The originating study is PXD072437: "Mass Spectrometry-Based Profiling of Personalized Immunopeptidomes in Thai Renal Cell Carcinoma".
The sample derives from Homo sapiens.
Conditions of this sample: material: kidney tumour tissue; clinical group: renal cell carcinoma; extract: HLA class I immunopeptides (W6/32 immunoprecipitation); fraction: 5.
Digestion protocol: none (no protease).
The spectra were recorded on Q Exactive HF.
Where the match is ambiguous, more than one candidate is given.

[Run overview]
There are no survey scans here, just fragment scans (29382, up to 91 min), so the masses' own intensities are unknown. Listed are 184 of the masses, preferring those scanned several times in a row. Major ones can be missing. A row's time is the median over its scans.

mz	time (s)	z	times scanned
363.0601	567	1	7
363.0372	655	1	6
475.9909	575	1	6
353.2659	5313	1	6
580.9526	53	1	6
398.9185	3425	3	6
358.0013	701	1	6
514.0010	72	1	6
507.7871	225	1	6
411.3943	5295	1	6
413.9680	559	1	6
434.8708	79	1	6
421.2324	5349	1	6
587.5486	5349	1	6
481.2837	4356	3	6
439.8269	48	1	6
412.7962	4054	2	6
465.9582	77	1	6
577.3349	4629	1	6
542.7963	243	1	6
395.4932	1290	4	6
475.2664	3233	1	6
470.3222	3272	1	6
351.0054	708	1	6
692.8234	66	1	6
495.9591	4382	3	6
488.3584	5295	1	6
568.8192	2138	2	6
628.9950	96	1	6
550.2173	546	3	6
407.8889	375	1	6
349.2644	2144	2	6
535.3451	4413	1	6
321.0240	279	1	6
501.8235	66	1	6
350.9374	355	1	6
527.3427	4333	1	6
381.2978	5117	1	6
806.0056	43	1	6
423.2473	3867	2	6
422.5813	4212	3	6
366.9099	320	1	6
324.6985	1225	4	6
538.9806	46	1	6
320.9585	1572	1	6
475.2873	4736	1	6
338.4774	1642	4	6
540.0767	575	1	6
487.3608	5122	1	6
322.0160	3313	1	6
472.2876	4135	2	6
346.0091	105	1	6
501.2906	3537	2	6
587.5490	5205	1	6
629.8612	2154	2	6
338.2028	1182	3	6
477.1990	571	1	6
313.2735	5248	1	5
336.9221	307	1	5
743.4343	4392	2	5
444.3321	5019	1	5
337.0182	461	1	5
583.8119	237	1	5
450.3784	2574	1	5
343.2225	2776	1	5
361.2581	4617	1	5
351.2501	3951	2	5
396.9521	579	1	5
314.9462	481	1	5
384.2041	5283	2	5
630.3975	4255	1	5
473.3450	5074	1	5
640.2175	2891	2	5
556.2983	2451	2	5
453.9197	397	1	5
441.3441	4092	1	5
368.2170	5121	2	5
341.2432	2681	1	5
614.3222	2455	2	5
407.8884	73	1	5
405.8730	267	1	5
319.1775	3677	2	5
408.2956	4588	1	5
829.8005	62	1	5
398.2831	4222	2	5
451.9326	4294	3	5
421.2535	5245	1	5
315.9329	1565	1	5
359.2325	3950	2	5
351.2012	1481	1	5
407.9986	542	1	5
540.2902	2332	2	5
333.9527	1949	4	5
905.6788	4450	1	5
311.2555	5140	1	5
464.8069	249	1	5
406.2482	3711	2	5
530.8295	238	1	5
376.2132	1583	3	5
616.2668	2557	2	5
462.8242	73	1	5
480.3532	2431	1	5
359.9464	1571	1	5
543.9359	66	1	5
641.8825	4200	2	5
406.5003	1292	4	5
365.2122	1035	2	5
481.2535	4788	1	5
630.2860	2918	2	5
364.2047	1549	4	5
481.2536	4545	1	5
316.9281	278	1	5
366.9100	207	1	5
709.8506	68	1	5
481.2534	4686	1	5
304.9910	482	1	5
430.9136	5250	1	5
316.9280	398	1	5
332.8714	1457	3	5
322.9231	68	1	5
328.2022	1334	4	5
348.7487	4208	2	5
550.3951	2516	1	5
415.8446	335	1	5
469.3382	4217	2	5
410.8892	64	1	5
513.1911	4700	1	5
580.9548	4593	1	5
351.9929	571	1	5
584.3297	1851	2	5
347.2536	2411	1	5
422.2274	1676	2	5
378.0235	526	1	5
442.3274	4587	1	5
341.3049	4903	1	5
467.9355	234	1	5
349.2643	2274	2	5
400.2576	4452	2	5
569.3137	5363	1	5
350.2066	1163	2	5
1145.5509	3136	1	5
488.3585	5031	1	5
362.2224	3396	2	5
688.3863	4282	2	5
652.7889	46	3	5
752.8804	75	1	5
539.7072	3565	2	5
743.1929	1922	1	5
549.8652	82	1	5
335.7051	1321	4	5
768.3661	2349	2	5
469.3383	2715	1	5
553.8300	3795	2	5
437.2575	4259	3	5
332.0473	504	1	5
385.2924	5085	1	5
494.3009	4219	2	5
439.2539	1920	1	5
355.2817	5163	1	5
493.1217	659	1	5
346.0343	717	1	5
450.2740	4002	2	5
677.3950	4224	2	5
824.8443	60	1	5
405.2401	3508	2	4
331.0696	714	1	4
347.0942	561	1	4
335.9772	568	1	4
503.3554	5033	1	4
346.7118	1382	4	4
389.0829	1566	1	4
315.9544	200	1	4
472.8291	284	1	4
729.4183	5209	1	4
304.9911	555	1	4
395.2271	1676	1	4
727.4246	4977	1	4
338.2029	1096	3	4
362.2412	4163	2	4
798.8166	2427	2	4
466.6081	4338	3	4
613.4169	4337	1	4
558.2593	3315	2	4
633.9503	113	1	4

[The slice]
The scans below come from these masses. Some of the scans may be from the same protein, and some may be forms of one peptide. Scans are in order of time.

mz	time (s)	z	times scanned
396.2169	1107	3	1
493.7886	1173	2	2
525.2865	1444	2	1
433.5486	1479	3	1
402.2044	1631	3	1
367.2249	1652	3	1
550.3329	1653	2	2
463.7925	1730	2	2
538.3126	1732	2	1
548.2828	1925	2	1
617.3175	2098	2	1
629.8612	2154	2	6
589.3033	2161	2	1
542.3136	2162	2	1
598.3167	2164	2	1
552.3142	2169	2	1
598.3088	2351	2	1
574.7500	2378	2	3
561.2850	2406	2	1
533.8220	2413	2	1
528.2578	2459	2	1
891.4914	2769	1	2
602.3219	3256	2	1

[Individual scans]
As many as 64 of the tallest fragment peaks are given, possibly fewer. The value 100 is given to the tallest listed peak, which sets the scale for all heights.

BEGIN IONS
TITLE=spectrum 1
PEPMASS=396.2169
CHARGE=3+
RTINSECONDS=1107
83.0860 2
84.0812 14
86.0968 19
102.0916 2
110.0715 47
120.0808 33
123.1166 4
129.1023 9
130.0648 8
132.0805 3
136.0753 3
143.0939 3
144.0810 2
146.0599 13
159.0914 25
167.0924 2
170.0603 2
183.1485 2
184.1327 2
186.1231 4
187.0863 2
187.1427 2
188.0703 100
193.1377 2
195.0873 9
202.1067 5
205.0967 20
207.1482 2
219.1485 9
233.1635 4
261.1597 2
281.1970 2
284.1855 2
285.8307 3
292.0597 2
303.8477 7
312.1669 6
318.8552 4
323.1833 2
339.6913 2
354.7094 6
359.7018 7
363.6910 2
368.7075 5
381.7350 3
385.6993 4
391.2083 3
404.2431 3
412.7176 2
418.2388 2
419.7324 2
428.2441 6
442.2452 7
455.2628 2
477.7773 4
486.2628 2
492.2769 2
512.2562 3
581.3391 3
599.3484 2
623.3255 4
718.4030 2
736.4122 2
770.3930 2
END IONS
Possible peptides:
#1 HGKDGKIFVW, 0.99
From: Gelsolin (GSN, P06396)
Assignments: y1 = 205.0967, b2 = 195.0873, b3 = 323.1833, b6 = 623.3255, b6^2+ = 312.1669, b7 = 736.4122, b7^2+ = 368.7075, b8^2+ = 442.2452, y1-18 = 187.0863, b7-18 = 718.4030, b7-18^2+ = 359.7018, a2 = 167.0924, GK internal = 186.1231, IF-28 internal = 233.1635, IF internal = 261.1597, immonium K-17 = 84.0812, immonium L/I = 86.0968, immonium H = 110.0715, immonium F = 120.0808, immonium W = 159.0914

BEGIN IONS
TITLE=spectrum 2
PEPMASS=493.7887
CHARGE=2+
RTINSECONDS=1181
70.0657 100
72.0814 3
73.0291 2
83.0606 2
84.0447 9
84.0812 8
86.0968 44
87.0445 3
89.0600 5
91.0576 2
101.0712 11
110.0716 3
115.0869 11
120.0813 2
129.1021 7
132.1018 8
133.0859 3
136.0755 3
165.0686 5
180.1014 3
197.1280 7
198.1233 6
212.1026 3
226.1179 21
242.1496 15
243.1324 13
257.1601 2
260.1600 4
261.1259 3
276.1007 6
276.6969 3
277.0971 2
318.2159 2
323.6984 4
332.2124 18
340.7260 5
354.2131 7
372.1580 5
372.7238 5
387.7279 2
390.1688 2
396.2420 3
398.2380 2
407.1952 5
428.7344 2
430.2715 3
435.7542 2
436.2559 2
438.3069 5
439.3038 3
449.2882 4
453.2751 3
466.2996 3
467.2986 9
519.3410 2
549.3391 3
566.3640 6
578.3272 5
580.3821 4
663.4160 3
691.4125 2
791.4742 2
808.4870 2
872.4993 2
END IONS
Possible peptides:
#1 PQKLIM(+15.99)QL, 0.99
From: Mediator of RNA polymerase II transcription subunit 25 (MED25, Q71SY5) (or a close relative)
Assignments: y1 = 132.1018, y2 = 260.1600, y3 = 407.1952, b2 = 226.1179, b3 = 354.2131, b4 = 467.2986, b5 = 580.3821, y2-18 = 242.1496, y2-17 = 243.1324, y3-17 = 390.1688, y6-17^2+ = 372.7238, b4-18 = 449.2882, b6-64 = 663.4160, b7-64 = 791.4742, a2 = 198.1233, a4 = 439.3038, QK internal = 257.1601, IM(+15.99) internal = 261.1259, M(+15.99)Q internal = 276.1007, immonium P = 70.0657, immonium Q-17 = 84.0447, immonium K-17 = 84.0812, immonium L/I = 86.0968, immonium Q = 101.0712

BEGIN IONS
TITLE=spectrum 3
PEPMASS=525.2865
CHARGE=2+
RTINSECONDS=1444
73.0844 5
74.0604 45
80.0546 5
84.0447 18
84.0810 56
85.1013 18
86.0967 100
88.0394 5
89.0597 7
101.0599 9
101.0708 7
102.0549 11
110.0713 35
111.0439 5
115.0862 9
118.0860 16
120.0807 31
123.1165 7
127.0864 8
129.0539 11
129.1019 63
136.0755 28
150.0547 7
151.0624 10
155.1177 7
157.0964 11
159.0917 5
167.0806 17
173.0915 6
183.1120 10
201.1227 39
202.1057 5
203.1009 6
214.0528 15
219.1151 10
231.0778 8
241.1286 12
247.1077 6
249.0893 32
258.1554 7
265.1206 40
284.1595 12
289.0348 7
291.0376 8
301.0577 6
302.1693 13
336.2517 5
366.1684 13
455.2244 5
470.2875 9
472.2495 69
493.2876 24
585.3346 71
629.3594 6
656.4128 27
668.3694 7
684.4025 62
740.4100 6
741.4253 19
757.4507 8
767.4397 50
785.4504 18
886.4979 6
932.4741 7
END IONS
Possible peptides:
#1 TRVDLVTM(+15.99)V, 0.99
From: Glutamine-dependent NAD(+) synthetase (NADSYN1, Q6IA69)
Assignments: y1 = 118.0860, y2 = 265.1206, y3 = 366.1684, b2 = 258.1554, b4 = 472.2495, b5 = 585.3346, b6 = 684.4025, b7 = 785.4504, y2-64 = 201.1227, y3-64 = 302.1693, b2-17 = 241.1286, b4-17 = 455.2244, b7-18 = 767.4397, a1 = 74.0604, a7 = 757.4507, precursor-64^2+ = 493.2876, TM(+15.99)-18 internal = 231.0778, TM(+15.99) internal = 249.0893, immonium L/I = 86.0967, immonium D = 88.0394

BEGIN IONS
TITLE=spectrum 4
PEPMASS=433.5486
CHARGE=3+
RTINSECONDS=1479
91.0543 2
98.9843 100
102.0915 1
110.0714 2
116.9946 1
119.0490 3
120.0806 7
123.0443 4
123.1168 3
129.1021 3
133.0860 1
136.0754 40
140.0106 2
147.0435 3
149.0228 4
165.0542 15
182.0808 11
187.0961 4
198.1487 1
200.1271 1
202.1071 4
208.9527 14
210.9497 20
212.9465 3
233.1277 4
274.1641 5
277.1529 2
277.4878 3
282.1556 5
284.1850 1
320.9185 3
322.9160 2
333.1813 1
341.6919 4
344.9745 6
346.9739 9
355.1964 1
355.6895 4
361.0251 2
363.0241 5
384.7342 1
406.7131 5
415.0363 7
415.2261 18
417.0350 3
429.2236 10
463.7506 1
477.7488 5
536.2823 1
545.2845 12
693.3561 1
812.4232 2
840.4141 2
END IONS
Possible peptides:
#1 YSRRFFPYY, 0.99
From: Proteasome subunit beta type-1 (PSMB1, P20618)
Assignments: y1 = 182.0808, b4^2+ = 282.1556, b5^2+ = 355.6895, b6^2+ = 429.2236, b7^2+ = 477.7488, b6-17 = 840.4141, immonium F = 120.0806, immonium Y = 136.0754

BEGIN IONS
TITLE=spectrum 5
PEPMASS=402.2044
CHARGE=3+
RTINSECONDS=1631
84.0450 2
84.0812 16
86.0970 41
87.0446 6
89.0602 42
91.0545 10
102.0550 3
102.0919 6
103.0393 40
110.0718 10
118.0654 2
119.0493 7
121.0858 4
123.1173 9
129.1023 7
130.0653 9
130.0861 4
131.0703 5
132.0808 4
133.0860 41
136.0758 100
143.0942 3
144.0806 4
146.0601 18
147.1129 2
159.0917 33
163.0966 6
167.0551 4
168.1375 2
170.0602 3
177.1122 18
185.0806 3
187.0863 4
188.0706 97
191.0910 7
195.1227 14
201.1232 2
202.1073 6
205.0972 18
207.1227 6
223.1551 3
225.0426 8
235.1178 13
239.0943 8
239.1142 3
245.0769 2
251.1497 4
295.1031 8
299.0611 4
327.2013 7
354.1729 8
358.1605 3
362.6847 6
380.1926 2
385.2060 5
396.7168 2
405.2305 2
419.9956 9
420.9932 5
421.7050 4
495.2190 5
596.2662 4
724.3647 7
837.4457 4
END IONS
Possible peptides:
#1 KTHLEDLYW, 0.95
From: Transcription factor MafB (MAFB, Q9Y5Q3)
Assignments: y1 = 205.0972, y4 = 596.2662, b6 = 724.3647, b6^2+ = 362.6847, b7 = 837.4457, y1-18 = 187.0863, b6-17^2+ = 354.1729, LED internal = 358.1605, HLE internal = 380.1926, HLED internal = 495.2190, immonium E-18 = 84.0450, immonium K-17 = 84.0812, immonium L/I = 86.0970, immonium E = 102.0550, immonium H = 110.0718, immonium Y = 136.0758, immonium W = 159.0917

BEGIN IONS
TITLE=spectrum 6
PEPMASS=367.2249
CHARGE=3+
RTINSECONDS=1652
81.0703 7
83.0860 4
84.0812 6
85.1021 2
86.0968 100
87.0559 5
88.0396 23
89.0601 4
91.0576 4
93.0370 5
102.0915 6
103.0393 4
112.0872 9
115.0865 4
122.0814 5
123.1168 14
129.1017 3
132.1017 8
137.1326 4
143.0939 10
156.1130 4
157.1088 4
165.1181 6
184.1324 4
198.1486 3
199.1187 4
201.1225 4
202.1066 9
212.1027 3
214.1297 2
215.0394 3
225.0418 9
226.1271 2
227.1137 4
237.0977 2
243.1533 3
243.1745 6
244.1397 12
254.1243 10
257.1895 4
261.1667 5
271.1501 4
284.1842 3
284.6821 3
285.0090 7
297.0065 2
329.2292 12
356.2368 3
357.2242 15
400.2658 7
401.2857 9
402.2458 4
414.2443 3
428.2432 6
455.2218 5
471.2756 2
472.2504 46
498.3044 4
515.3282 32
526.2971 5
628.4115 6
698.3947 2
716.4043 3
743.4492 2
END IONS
Possible peptides:
#1 RSIDLNRLI, 0.99
From: Cytoplasmic FMR1-interacting protein 1 (CYFIP1, Q7L576) (or a close relative)
Assignments: y1 = 132.1017, y3 = 401.2857, y4 = 515.3282, y5 = 628.4115, b2 = 244.1397, b3 = 357.2242, b4 = 472.2504, b7^2+ = 428.2432, y4-17 = 498.3044, b2-18 = 226.1271, b2-17 = 227.1137, b4-17 = 455.2218, a3 = 329.2292, SI internal = 201.1225, NR internal = 271.1501, immonium L/I = 86.0968, immonium N = 87.0559, immonium D = 88.0396, immonium R-17 = 112.0872

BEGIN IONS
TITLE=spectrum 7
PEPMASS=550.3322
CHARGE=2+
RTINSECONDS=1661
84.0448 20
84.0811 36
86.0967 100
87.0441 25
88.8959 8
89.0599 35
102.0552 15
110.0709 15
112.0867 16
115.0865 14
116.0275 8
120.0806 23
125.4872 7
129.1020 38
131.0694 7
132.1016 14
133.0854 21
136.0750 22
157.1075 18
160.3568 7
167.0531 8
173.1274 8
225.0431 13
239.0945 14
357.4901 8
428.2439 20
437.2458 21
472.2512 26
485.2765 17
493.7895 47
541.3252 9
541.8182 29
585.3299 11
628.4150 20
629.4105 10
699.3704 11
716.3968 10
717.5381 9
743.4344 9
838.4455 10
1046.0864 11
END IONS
Same neutral mass as scan 6, at another charge and at about the same time. Recurring here: that scan's b4, b7^2+, y1 and y5.
Possible peptides:
#1 RSIDLNRLI, 0.99
From: Cytoplasmic FMR1-interacting protein 1 (CYFIP1, Q7L576) (or a close relative)
Assignments: y1 = 132.1016, y5 = 628.4150, y6 = 743.4344, b4 = 472.2512, b5 = 585.3299, b6 = 699.3704, b7^2+ = 428.2439, b7-17 = 838.4455, precursor-18^2+ = 541.3252, precursor-17^2+ = 541.8182, immonium L/I = 86.0967, immonium R-17 = 112.0867

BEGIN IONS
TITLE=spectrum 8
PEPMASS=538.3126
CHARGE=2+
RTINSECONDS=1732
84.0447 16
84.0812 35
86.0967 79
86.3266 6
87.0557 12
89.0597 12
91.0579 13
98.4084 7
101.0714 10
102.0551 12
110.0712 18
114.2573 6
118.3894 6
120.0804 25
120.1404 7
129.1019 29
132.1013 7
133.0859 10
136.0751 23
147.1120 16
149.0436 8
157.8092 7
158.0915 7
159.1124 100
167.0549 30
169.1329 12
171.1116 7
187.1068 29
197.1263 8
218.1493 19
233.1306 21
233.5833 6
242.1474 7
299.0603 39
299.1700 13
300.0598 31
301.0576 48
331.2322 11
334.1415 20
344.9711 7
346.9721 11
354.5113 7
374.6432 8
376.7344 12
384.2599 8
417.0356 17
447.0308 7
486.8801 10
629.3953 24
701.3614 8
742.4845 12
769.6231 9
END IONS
Possible peptides:
#1 SVM(+15.99)LGAGLLAK, 0.99
From: Cytoplasmic aconitate hydratase (ACO1, P21399)
Assignments: y1 = 147.1120, y2 = 218.1493, y3 = 331.2322, y7 = 629.3953, y8 = 742.4845, b2 = 187.1068, b3 = 334.1415, y1-18 = 129.1019, a2 = 159.1124, LGA internal = 242.1474, LGAG internal = 299.1700, immonium K-17 = 84.0812, immonium L/I = 86.0967

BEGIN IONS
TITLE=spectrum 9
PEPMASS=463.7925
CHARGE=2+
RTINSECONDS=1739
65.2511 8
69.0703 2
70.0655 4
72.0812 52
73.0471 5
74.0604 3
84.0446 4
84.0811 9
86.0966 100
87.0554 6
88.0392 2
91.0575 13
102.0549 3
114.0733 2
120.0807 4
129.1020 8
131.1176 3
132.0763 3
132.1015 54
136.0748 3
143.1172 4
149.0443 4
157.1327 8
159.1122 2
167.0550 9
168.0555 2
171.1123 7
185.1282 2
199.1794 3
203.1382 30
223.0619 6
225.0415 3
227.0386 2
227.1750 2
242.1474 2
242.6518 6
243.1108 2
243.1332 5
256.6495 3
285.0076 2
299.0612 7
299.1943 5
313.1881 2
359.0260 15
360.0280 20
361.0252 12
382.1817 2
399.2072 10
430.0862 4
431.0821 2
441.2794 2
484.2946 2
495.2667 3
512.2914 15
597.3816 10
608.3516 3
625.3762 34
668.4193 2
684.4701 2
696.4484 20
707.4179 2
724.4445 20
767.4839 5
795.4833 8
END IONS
Possible peptides:
#1 NQRLLVAL, 0.99
From: Nucleoprotein TPR (TPR, P12270)
Assignments: y1 = 132.1015, y2 = 203.1382, y6 = 684.4701, b2 = 243.1108, b3 = 399.2072, b4 = 512.2914, b4^2+ = 256.6495, b5 = 625.3762, b5^2+ = 313.1881, b6 = 724.4445, b7 = 795.4833, y2-18 = 185.1282, b3-17 = 382.1817, b4-17 = 495.2667, b5-17 = 608.3516, b6-17 = 707.4179, a1 = 87.0554, a4 = 484.2946, a5 = 597.3816, a6 = 696.4484, a7 = 767.4839, VA-28 internal = 143.1172, VA internal = 171.1123, LL-28 internal = 199.1794, LL internal = 227.1750, immonium V = 72.0812, immonium Q-17 = 84.0446, immonium L/I = 86.0966

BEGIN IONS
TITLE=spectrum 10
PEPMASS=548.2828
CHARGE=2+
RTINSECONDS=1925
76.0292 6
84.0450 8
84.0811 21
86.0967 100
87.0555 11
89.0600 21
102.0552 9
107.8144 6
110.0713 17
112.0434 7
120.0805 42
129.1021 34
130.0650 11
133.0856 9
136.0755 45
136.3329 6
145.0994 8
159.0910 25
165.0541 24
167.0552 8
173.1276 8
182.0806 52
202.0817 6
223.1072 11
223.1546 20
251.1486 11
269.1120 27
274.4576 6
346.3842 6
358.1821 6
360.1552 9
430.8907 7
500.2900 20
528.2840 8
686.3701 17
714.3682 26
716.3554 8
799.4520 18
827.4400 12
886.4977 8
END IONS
Possible peptides:
#1 NSRGIWLSY, 0.99
From: ORM1-like protein 3 (ORMDL3, Q8N138)
Assignments: y1 = 182.0806, y2 = 269.1120, b2 = 202.0817, b3 = 358.1821, b5 = 528.2840, b6 = 714.3682, a1 = 87.0555, a5 = 500.2900, a6 = 686.3701, immonium L/I = 86.0967, immonium Y = 136.0755, immonium W = 159.0910

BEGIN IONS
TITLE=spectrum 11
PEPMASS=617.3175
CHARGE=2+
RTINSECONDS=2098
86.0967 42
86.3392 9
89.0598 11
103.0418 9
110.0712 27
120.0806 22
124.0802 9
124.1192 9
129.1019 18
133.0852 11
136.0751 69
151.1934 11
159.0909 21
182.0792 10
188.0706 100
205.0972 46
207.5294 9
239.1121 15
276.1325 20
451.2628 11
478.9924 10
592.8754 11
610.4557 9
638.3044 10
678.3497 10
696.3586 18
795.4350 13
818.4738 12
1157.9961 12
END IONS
Possible peptides:
#1 HTLVTSGVYAW, 0.99
From: Protein-S-isoprenylcysteine O-methyltransferase (ICMT, O60725)
Assignments: y1 = 205.0972, y2 = 276.1325, b2 = 239.1121, b4 = 451.2628, b7 = 696.3586, b8 = 795.4350, b7-18 = 678.3497, immonium L/I = 86.0967, immonium H = 110.0712, immonium Y = 136.0751, immonium W = 159.0909

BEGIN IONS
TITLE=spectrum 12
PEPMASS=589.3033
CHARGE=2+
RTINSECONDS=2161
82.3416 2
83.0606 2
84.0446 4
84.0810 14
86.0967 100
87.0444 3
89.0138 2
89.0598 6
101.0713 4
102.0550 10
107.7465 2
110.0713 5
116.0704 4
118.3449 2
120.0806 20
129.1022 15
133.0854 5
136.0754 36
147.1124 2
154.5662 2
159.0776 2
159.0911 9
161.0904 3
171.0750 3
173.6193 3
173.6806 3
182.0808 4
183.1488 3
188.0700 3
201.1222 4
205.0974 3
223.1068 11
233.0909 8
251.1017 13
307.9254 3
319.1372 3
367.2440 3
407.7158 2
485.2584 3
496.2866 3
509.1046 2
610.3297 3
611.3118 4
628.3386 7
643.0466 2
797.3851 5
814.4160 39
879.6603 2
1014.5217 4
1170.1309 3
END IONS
Possible peptides:
#1 YSIPLRENW, 0.99
From: Probable C-mannosyltransferase DPY19L4 (DPY19L4, Q7Z388)
Assignments: y1 = 205.0974, y2 = 319.1372, y6 = 814.4160, y6^2+ = 407.7158, y8 = 1014.5217, b2 = 251.1017, y6-17 = 797.3851, b2-18 = 233.0909, a2 = 223.1068, SI internal = 201.1222, PLR internal = 367.2440, PLRE internal = 496.2866, PLREN internal = 610.3297, immonium E-18 = 84.0446, immonium L/I = 86.0967, immonium E = 102.0550, immonium Y = 136.0754, immonium W = 159.0911

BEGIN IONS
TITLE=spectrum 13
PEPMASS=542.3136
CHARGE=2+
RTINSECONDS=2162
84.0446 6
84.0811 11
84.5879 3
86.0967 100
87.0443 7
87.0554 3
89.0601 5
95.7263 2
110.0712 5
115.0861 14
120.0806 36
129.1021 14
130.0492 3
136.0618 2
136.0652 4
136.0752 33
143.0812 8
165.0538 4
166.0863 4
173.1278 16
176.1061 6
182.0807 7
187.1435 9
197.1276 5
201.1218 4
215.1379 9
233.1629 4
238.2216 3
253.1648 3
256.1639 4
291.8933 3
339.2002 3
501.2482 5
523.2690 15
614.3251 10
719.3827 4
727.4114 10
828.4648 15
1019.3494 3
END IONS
Possible peptides:
#1 AALTIIRYY, 0.99
From: Unconventional myosin-Id (MYO1D, O94832)
Assignments: y1 = 182.0807, y3 = 501.2482, y4 = 614.3251, y5 = 727.4114, y6 = 828.4648, b2 = 143.0812, b3 = 256.1639, b4-18 = 339.2002, a2 = 115.0861, LT-28 internal = 187.1435, LT-18 internal = 197.1276, LT internal = 215.1379, immonium L/I = 86.0967, immonium Y = 136.0752

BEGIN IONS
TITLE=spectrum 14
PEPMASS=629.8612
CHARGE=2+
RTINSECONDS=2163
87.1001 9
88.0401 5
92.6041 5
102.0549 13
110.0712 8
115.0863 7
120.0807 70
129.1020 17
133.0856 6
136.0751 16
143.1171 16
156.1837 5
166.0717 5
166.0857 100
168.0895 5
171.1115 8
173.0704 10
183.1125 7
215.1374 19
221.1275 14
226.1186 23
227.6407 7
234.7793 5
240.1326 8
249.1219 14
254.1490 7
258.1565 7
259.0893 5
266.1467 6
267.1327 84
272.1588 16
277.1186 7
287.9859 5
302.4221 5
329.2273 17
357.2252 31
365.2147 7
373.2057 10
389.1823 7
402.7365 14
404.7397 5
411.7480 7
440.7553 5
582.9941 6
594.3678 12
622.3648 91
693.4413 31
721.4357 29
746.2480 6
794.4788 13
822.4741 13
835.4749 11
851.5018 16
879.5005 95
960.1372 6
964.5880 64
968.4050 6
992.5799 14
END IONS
Possible peptides:
#1 RTVPPAVTGITF, 0.99
From: Fructose-bisphosphate aldolase A (ALDOA, P04075)
Assignments: y1 = 166.0857, y2 = 267.1327, b2 = 258.1565, b3 = 357.2252, b6 = 622.3648, b7 = 721.4357, b8 = 822.4741, b8^2+ = 411.7480, b9 = 879.5005, b10 = 992.5799, y2-18 = 249.1219, b8-18^2+ = 402.7365, a3 = 329.2273, a6 = 594.3678, a7 = 693.4413, a9 = 851.5018, a10 = 964.5880, AV-28 internal = 143.1171, AV internal = 171.1115, IT internal = 215.1374, AVT-18 internal = 254.1490, PPA internal = 266.1467, AVT internal = 272.1588, VPPA internal = 365.2147, TGIT internal = 373.2057, immonium F = 120.0807

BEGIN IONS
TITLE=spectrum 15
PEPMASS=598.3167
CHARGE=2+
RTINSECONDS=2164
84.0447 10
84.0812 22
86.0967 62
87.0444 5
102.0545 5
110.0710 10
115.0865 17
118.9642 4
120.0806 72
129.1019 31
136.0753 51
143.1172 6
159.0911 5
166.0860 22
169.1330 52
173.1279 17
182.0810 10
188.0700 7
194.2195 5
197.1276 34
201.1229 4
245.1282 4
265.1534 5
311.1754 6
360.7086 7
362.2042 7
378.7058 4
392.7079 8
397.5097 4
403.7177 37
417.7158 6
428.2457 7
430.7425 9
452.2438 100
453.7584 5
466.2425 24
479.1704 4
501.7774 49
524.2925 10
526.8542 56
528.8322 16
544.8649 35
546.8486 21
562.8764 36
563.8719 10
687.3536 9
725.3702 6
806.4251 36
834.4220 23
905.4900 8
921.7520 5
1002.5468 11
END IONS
Possible peptides:
#1 (-17.03)-QQKRYFPVF, 0.99
From: Schlafen family member 5 (SLFN5, Q08AF3)
Assignments: y1 = 166.0860, y2 = 265.1534, y3 = 362.2042, b4 = 524.2925, b5 = 687.3536, b6 = 834.4220, b6^2+ = 417.7158, b7^2+ = 466.2425, a1 = 84.0447, a6 = 806.4251, immonium K-17 = 84.0812, immonium F = 120.0806, immonium Y = 136.0753

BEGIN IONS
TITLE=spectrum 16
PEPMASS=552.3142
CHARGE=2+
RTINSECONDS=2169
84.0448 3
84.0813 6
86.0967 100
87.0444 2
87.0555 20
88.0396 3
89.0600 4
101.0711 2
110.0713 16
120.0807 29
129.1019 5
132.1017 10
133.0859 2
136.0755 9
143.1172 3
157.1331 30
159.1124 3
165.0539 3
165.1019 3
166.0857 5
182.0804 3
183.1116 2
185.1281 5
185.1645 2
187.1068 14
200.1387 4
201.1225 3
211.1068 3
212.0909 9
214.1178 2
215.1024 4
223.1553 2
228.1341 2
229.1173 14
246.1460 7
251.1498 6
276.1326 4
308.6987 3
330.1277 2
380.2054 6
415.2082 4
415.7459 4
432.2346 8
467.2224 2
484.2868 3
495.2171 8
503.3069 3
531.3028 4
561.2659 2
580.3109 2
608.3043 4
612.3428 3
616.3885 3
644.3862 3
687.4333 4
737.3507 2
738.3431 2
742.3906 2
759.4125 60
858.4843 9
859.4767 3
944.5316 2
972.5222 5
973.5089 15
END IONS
Possible peptides:
#1 FQRVLDVNL, 0.99
From: 3-hydroxyacyl-CoA dehydrogenase type-2 (HSD17B10, Q99714)
Assignments: y1 = 132.1017, y2 = 246.1460, b2 = 276.1326, b3 = 432.2346, b4 = 531.3028, b5 = 644.3862, b6 = 759.4125, b7 = 858.4843, b8 = 972.5222, y2-18 = 228.1341, y2-17 = 229.1173, b3-17 = 415.2082, b6-17 = 742.3906, a4 = 503.3069, a5 = 616.3885, a8 = 944.5316, DV-28 internal = 187.1068, VN internal = 214.1178, DV internal = 215.1024, RVLD internal = 484.2868, immonium Q-17 = 84.0448, immonium L/I = 86.0967, immonium N = 87.0555, immonium D = 88.0396, immonium Q = 101.0711, immonium F = 120.0807

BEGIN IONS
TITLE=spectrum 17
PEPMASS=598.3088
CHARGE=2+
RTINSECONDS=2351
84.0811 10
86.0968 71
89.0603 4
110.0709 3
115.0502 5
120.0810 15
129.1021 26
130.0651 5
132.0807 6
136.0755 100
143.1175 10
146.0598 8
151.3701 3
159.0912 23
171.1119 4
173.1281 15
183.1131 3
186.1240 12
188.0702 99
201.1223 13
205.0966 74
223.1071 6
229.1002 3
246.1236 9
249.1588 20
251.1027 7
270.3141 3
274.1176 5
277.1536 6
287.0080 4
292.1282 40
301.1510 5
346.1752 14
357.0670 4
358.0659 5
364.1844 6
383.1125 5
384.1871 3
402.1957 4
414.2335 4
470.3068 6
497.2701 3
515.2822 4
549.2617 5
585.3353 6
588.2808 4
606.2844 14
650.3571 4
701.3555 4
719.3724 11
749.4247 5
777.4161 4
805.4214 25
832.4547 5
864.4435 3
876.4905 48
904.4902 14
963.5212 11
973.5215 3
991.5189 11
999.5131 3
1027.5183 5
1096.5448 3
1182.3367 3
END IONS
Possible peptides:
#1 VTIRDYGVSW, 0.98
From: Pre-B lymphocyte protein 3 (VPREB3, Q9UKI3)
Assignments: y1 = 205.0966, y2 = 292.1282, y9 = 1096.5448, b2 = 201.1223, b4 = 470.3068, b5 = 585.3353, b7 = 805.4214, b8 = 904.4902, b9 = 991.5189, y2-18 = 274.1176, b2-18 = 183.1131, a2 = 173.1281, a8 = 876.4905, a9 = 963.5212, immonium L/I = 86.0968, immonium Y = 136.0755, immonium W = 159.0912

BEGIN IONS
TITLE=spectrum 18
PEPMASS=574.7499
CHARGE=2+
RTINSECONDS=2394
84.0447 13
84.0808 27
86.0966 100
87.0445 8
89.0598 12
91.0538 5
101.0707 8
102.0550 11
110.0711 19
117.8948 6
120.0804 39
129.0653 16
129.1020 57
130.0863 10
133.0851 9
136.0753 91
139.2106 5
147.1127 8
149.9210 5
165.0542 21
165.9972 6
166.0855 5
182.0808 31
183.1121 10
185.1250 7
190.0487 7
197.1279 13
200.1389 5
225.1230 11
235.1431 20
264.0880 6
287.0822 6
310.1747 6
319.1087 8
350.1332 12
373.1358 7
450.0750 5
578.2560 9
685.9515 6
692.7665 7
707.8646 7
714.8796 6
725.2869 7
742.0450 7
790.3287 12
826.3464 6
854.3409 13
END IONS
Possible peptides:
#1 (-17.03)-QLDTHM(+15.99)ELY, 0.99
From: Microtubule-actin cross-linking factor 1, isoforms 1/2/3/4/5 (MACF1, Q9UPN3)
Assignments: y1 = 182.0808, b2 = 225.1230, b5 = 578.2560, b6 = 725.2869, b7 = 854.3409, a1 = 84.0447, a2 = 197.1279, immonium L/I = 86.0966, immonium Q = 101.0707, immonium E = 102.0550, immonium H = 110.0711, immonium Y = 136.0753

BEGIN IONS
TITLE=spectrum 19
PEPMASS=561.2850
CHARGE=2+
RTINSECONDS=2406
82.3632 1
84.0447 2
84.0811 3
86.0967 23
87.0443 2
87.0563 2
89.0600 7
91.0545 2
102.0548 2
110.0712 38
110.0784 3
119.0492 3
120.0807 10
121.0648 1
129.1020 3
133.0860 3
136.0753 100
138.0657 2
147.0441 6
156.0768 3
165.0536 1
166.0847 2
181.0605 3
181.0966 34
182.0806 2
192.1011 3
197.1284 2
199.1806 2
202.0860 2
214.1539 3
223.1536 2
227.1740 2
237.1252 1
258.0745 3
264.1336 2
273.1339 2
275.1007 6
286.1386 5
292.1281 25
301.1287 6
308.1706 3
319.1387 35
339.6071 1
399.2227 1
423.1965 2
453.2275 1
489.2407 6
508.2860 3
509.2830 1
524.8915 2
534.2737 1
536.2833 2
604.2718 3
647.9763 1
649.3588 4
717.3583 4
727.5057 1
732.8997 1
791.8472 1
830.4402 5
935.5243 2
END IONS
Possible peptides:
#1 YQILDGIHY, 0.99
From: Cyclin-dependent kinase 8 (CDK8, P49336) (or a close relative)
Assignments: y1 = 182.0806, y2 = 319.1387, y4 = 489.2407, y5 = 604.2718, y6 = 717.3583, y7 = 830.4402, b2 = 292.1281, y2-18 = 301.1287, b2-17 = 275.1007, a2 = 264.1336, IL-28 internal = 199.1806, IL internal = 227.1740, LDG internal = 286.1386, GIH internal = 308.1706, ILDG internal = 399.2227, DGIH internal = 423.1965, immonium Q-17 = 84.0447, immonium L/I = 86.0967, immonium H = 110.0712, immonium Y = 136.0753

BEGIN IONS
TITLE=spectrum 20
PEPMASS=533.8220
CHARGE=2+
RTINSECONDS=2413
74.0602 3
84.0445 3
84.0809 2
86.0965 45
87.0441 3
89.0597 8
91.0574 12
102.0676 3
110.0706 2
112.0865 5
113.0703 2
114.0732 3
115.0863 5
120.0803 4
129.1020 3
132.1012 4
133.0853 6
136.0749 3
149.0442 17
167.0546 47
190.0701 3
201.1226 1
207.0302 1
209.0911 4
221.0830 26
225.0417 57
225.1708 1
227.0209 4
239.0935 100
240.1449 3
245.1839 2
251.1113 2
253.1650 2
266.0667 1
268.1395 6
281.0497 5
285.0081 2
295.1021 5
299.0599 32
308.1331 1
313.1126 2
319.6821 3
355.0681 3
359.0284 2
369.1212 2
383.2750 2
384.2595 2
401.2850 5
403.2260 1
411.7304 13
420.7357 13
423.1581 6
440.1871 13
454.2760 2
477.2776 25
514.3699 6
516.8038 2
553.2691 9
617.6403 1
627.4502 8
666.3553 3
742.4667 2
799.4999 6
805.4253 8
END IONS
Possible peptides:
#1 (-17.03)-QRGDLIRIL, 0.99
From: Src kinase-associated phosphoprotein 1 (SKAP1, Q86WV1)
Assignments: y1 = 132.1012, y2 = 245.1839, y3 = 401.2850, y4 = 514.3699, y5 = 627.4502, y7 = 799.4999, b2 = 268.1395, b4 = 440.1871, b5 = 553.2691, b6 = 666.3553, b7^2+ = 411.7304, y3-18 = 383.2750, y3-17 = 384.2595, b2-17 = 251.1113, b3-17 = 308.1331, b4-17 = 423.1581, b7-17 = 805.4253, a1 = 84.0445, a2 = 240.1449, immonium L/I = 86.0965, immonium R-17 = 112.0865

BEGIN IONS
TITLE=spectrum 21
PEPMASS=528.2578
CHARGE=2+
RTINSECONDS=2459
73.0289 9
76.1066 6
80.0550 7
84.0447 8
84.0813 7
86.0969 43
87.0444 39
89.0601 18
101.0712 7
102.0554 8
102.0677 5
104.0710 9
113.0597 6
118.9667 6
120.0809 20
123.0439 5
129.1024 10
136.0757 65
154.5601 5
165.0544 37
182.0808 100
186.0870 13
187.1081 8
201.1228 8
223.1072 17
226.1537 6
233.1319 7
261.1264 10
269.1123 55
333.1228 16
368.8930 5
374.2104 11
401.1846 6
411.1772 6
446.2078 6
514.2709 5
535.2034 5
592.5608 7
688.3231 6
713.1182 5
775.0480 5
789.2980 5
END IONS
Possible peptides:
#1 GQM(+15.99)LLEVSY, 0.99
From: Plexin-B2 (PLXNB2, O15031)
Assignments: y1 = 182.0808, y2 = 269.1123, b2 = 186.0870, b3 = 333.1228, b4 = 446.2078, VS internal = 187.1081, M(+15.99)L-28 internal = 233.1319, M(+15.99)L internal = 261.1264, M(+15.99)LL internal = 374.2104, immonium E-18 = 84.0447, immonium L/I = 86.0969, immonium Q = 101.0712, immonium E = 102.0554, immonium Y = 136.0757

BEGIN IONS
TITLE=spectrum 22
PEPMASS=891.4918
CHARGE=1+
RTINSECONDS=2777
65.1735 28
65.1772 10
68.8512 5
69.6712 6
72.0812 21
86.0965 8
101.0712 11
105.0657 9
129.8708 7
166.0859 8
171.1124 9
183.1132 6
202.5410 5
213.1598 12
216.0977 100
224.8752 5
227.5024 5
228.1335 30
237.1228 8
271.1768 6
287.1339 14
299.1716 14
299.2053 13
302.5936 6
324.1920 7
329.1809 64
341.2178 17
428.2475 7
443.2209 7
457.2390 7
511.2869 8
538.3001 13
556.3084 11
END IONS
Possible peptides:
#1 SQLVAGVAF, 0.99
From: T-complex protein 1 subunit eta (CCT7, Q99832)
Assignments: y1 = 166.0859, y2 = 237.1228, b2 = 216.0977, b3 = 329.1809, b4 = 428.2475, b6 = 556.3084, b6-18 = 538.3001, VA internal = 171.1124, LV internal = 213.1598, VAG internal = 228.1335, AGVA internal = 299.1716, QLV internal = 341.2178, immonium V = 72.0812, immonium L/I = 86.0965, immonium Q = 101.0712

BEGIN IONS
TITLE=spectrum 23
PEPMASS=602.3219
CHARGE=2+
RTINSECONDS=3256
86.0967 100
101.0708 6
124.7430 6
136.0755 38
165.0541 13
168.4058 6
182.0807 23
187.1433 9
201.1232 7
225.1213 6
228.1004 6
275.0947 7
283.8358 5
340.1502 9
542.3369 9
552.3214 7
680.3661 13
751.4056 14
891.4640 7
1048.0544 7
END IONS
Possible peptides:
#1 (-17.03)-QLDLAQRTLY, 0.99
From: Zinc finger protein 805 (ZNF805, Q5CZA5) (or a close relative)
Assignments: y1 = 182.0807, y4 = 552.3214, y5 = 680.3661, y6 = 751.4056, b2 = 225.1213, b3 = 340.1502, b8-18 = 891.4640, immonium L/I = 86.0967, immonium Q = 101.0708, immonium Y = 136.0755

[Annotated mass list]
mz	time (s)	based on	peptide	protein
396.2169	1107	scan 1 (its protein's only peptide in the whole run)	HGKDGKIFVW	GSN (rests on one peptide)
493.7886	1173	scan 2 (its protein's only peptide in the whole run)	PQKLIM(+15.99)QL	MED25 (or a close relative) (rests on one peptide)
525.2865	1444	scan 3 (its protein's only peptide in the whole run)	TRVDLVTM(+15.99)V	NADSYN1 (rests on one peptide)
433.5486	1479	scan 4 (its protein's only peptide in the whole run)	YSRRFFPYY	PSMB1 (rests on one peptide)
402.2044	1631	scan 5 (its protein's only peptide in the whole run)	KTHLEDLYW	MAFB (rests on one peptide)
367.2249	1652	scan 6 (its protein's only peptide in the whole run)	RSIDLNRLI	CYFIP1 (or a close relative) (rests on one peptide)
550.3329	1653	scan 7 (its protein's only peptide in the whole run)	RSIDLNRLI	CYFIP1 (or a close relative) (rests on one peptide)
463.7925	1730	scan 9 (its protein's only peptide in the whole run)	NQRLLVAL	TPR (rests on one peptide)
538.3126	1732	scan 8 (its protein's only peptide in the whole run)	SVM(+15.99)LGAGLLAK	ACO1 (rests on one peptide)
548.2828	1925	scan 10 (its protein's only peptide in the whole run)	NSRGIWLSY	ORMDL3 (rests on one peptide)
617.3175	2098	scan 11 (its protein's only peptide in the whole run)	HTLVTSGVYAW	ICMT (rests on one peptide)
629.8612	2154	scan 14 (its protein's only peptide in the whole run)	RTVPPAVTGITF	ALDOA (rests on one peptide)
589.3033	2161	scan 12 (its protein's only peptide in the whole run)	YSIPLRENW	DPY19L4 (rests on one peptide)
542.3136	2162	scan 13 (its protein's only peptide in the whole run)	AALTIIRYY	MYO1D (rests on one peptide)
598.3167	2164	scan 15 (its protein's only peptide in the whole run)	(-17.03)-QQKRYFPVF	SLFN5 (rests on one peptide)
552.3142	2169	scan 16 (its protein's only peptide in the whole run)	FQRVLDVNL	HSD17B10 (rests on one peptide)
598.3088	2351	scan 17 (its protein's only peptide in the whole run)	VTIRDYGVSW	VPREB3 (rests on one peptide)
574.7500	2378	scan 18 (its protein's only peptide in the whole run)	(-17.03)-QLDTHM(+15.99)ELY	MACF1 (rests on one peptide)
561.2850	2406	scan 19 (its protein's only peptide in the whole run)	YQILDGIHY	CDK8 (or a close relative) (rests on one peptide)
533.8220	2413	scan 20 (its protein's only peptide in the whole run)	(-17.03)-QRGDLIRIL	SKAP1 (rests on one peptide)
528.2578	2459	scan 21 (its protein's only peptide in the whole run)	GQM(+15.99)LLEVSY	PLXNB2 (rests on one peptide)
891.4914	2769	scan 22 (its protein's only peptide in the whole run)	SQLVAGVAF	CCT7 (rests on one peptide)
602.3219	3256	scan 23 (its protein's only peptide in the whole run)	(-17.03)-QLDLAQRTLY	ZNF805 (or a close relative) (rests on one peptide)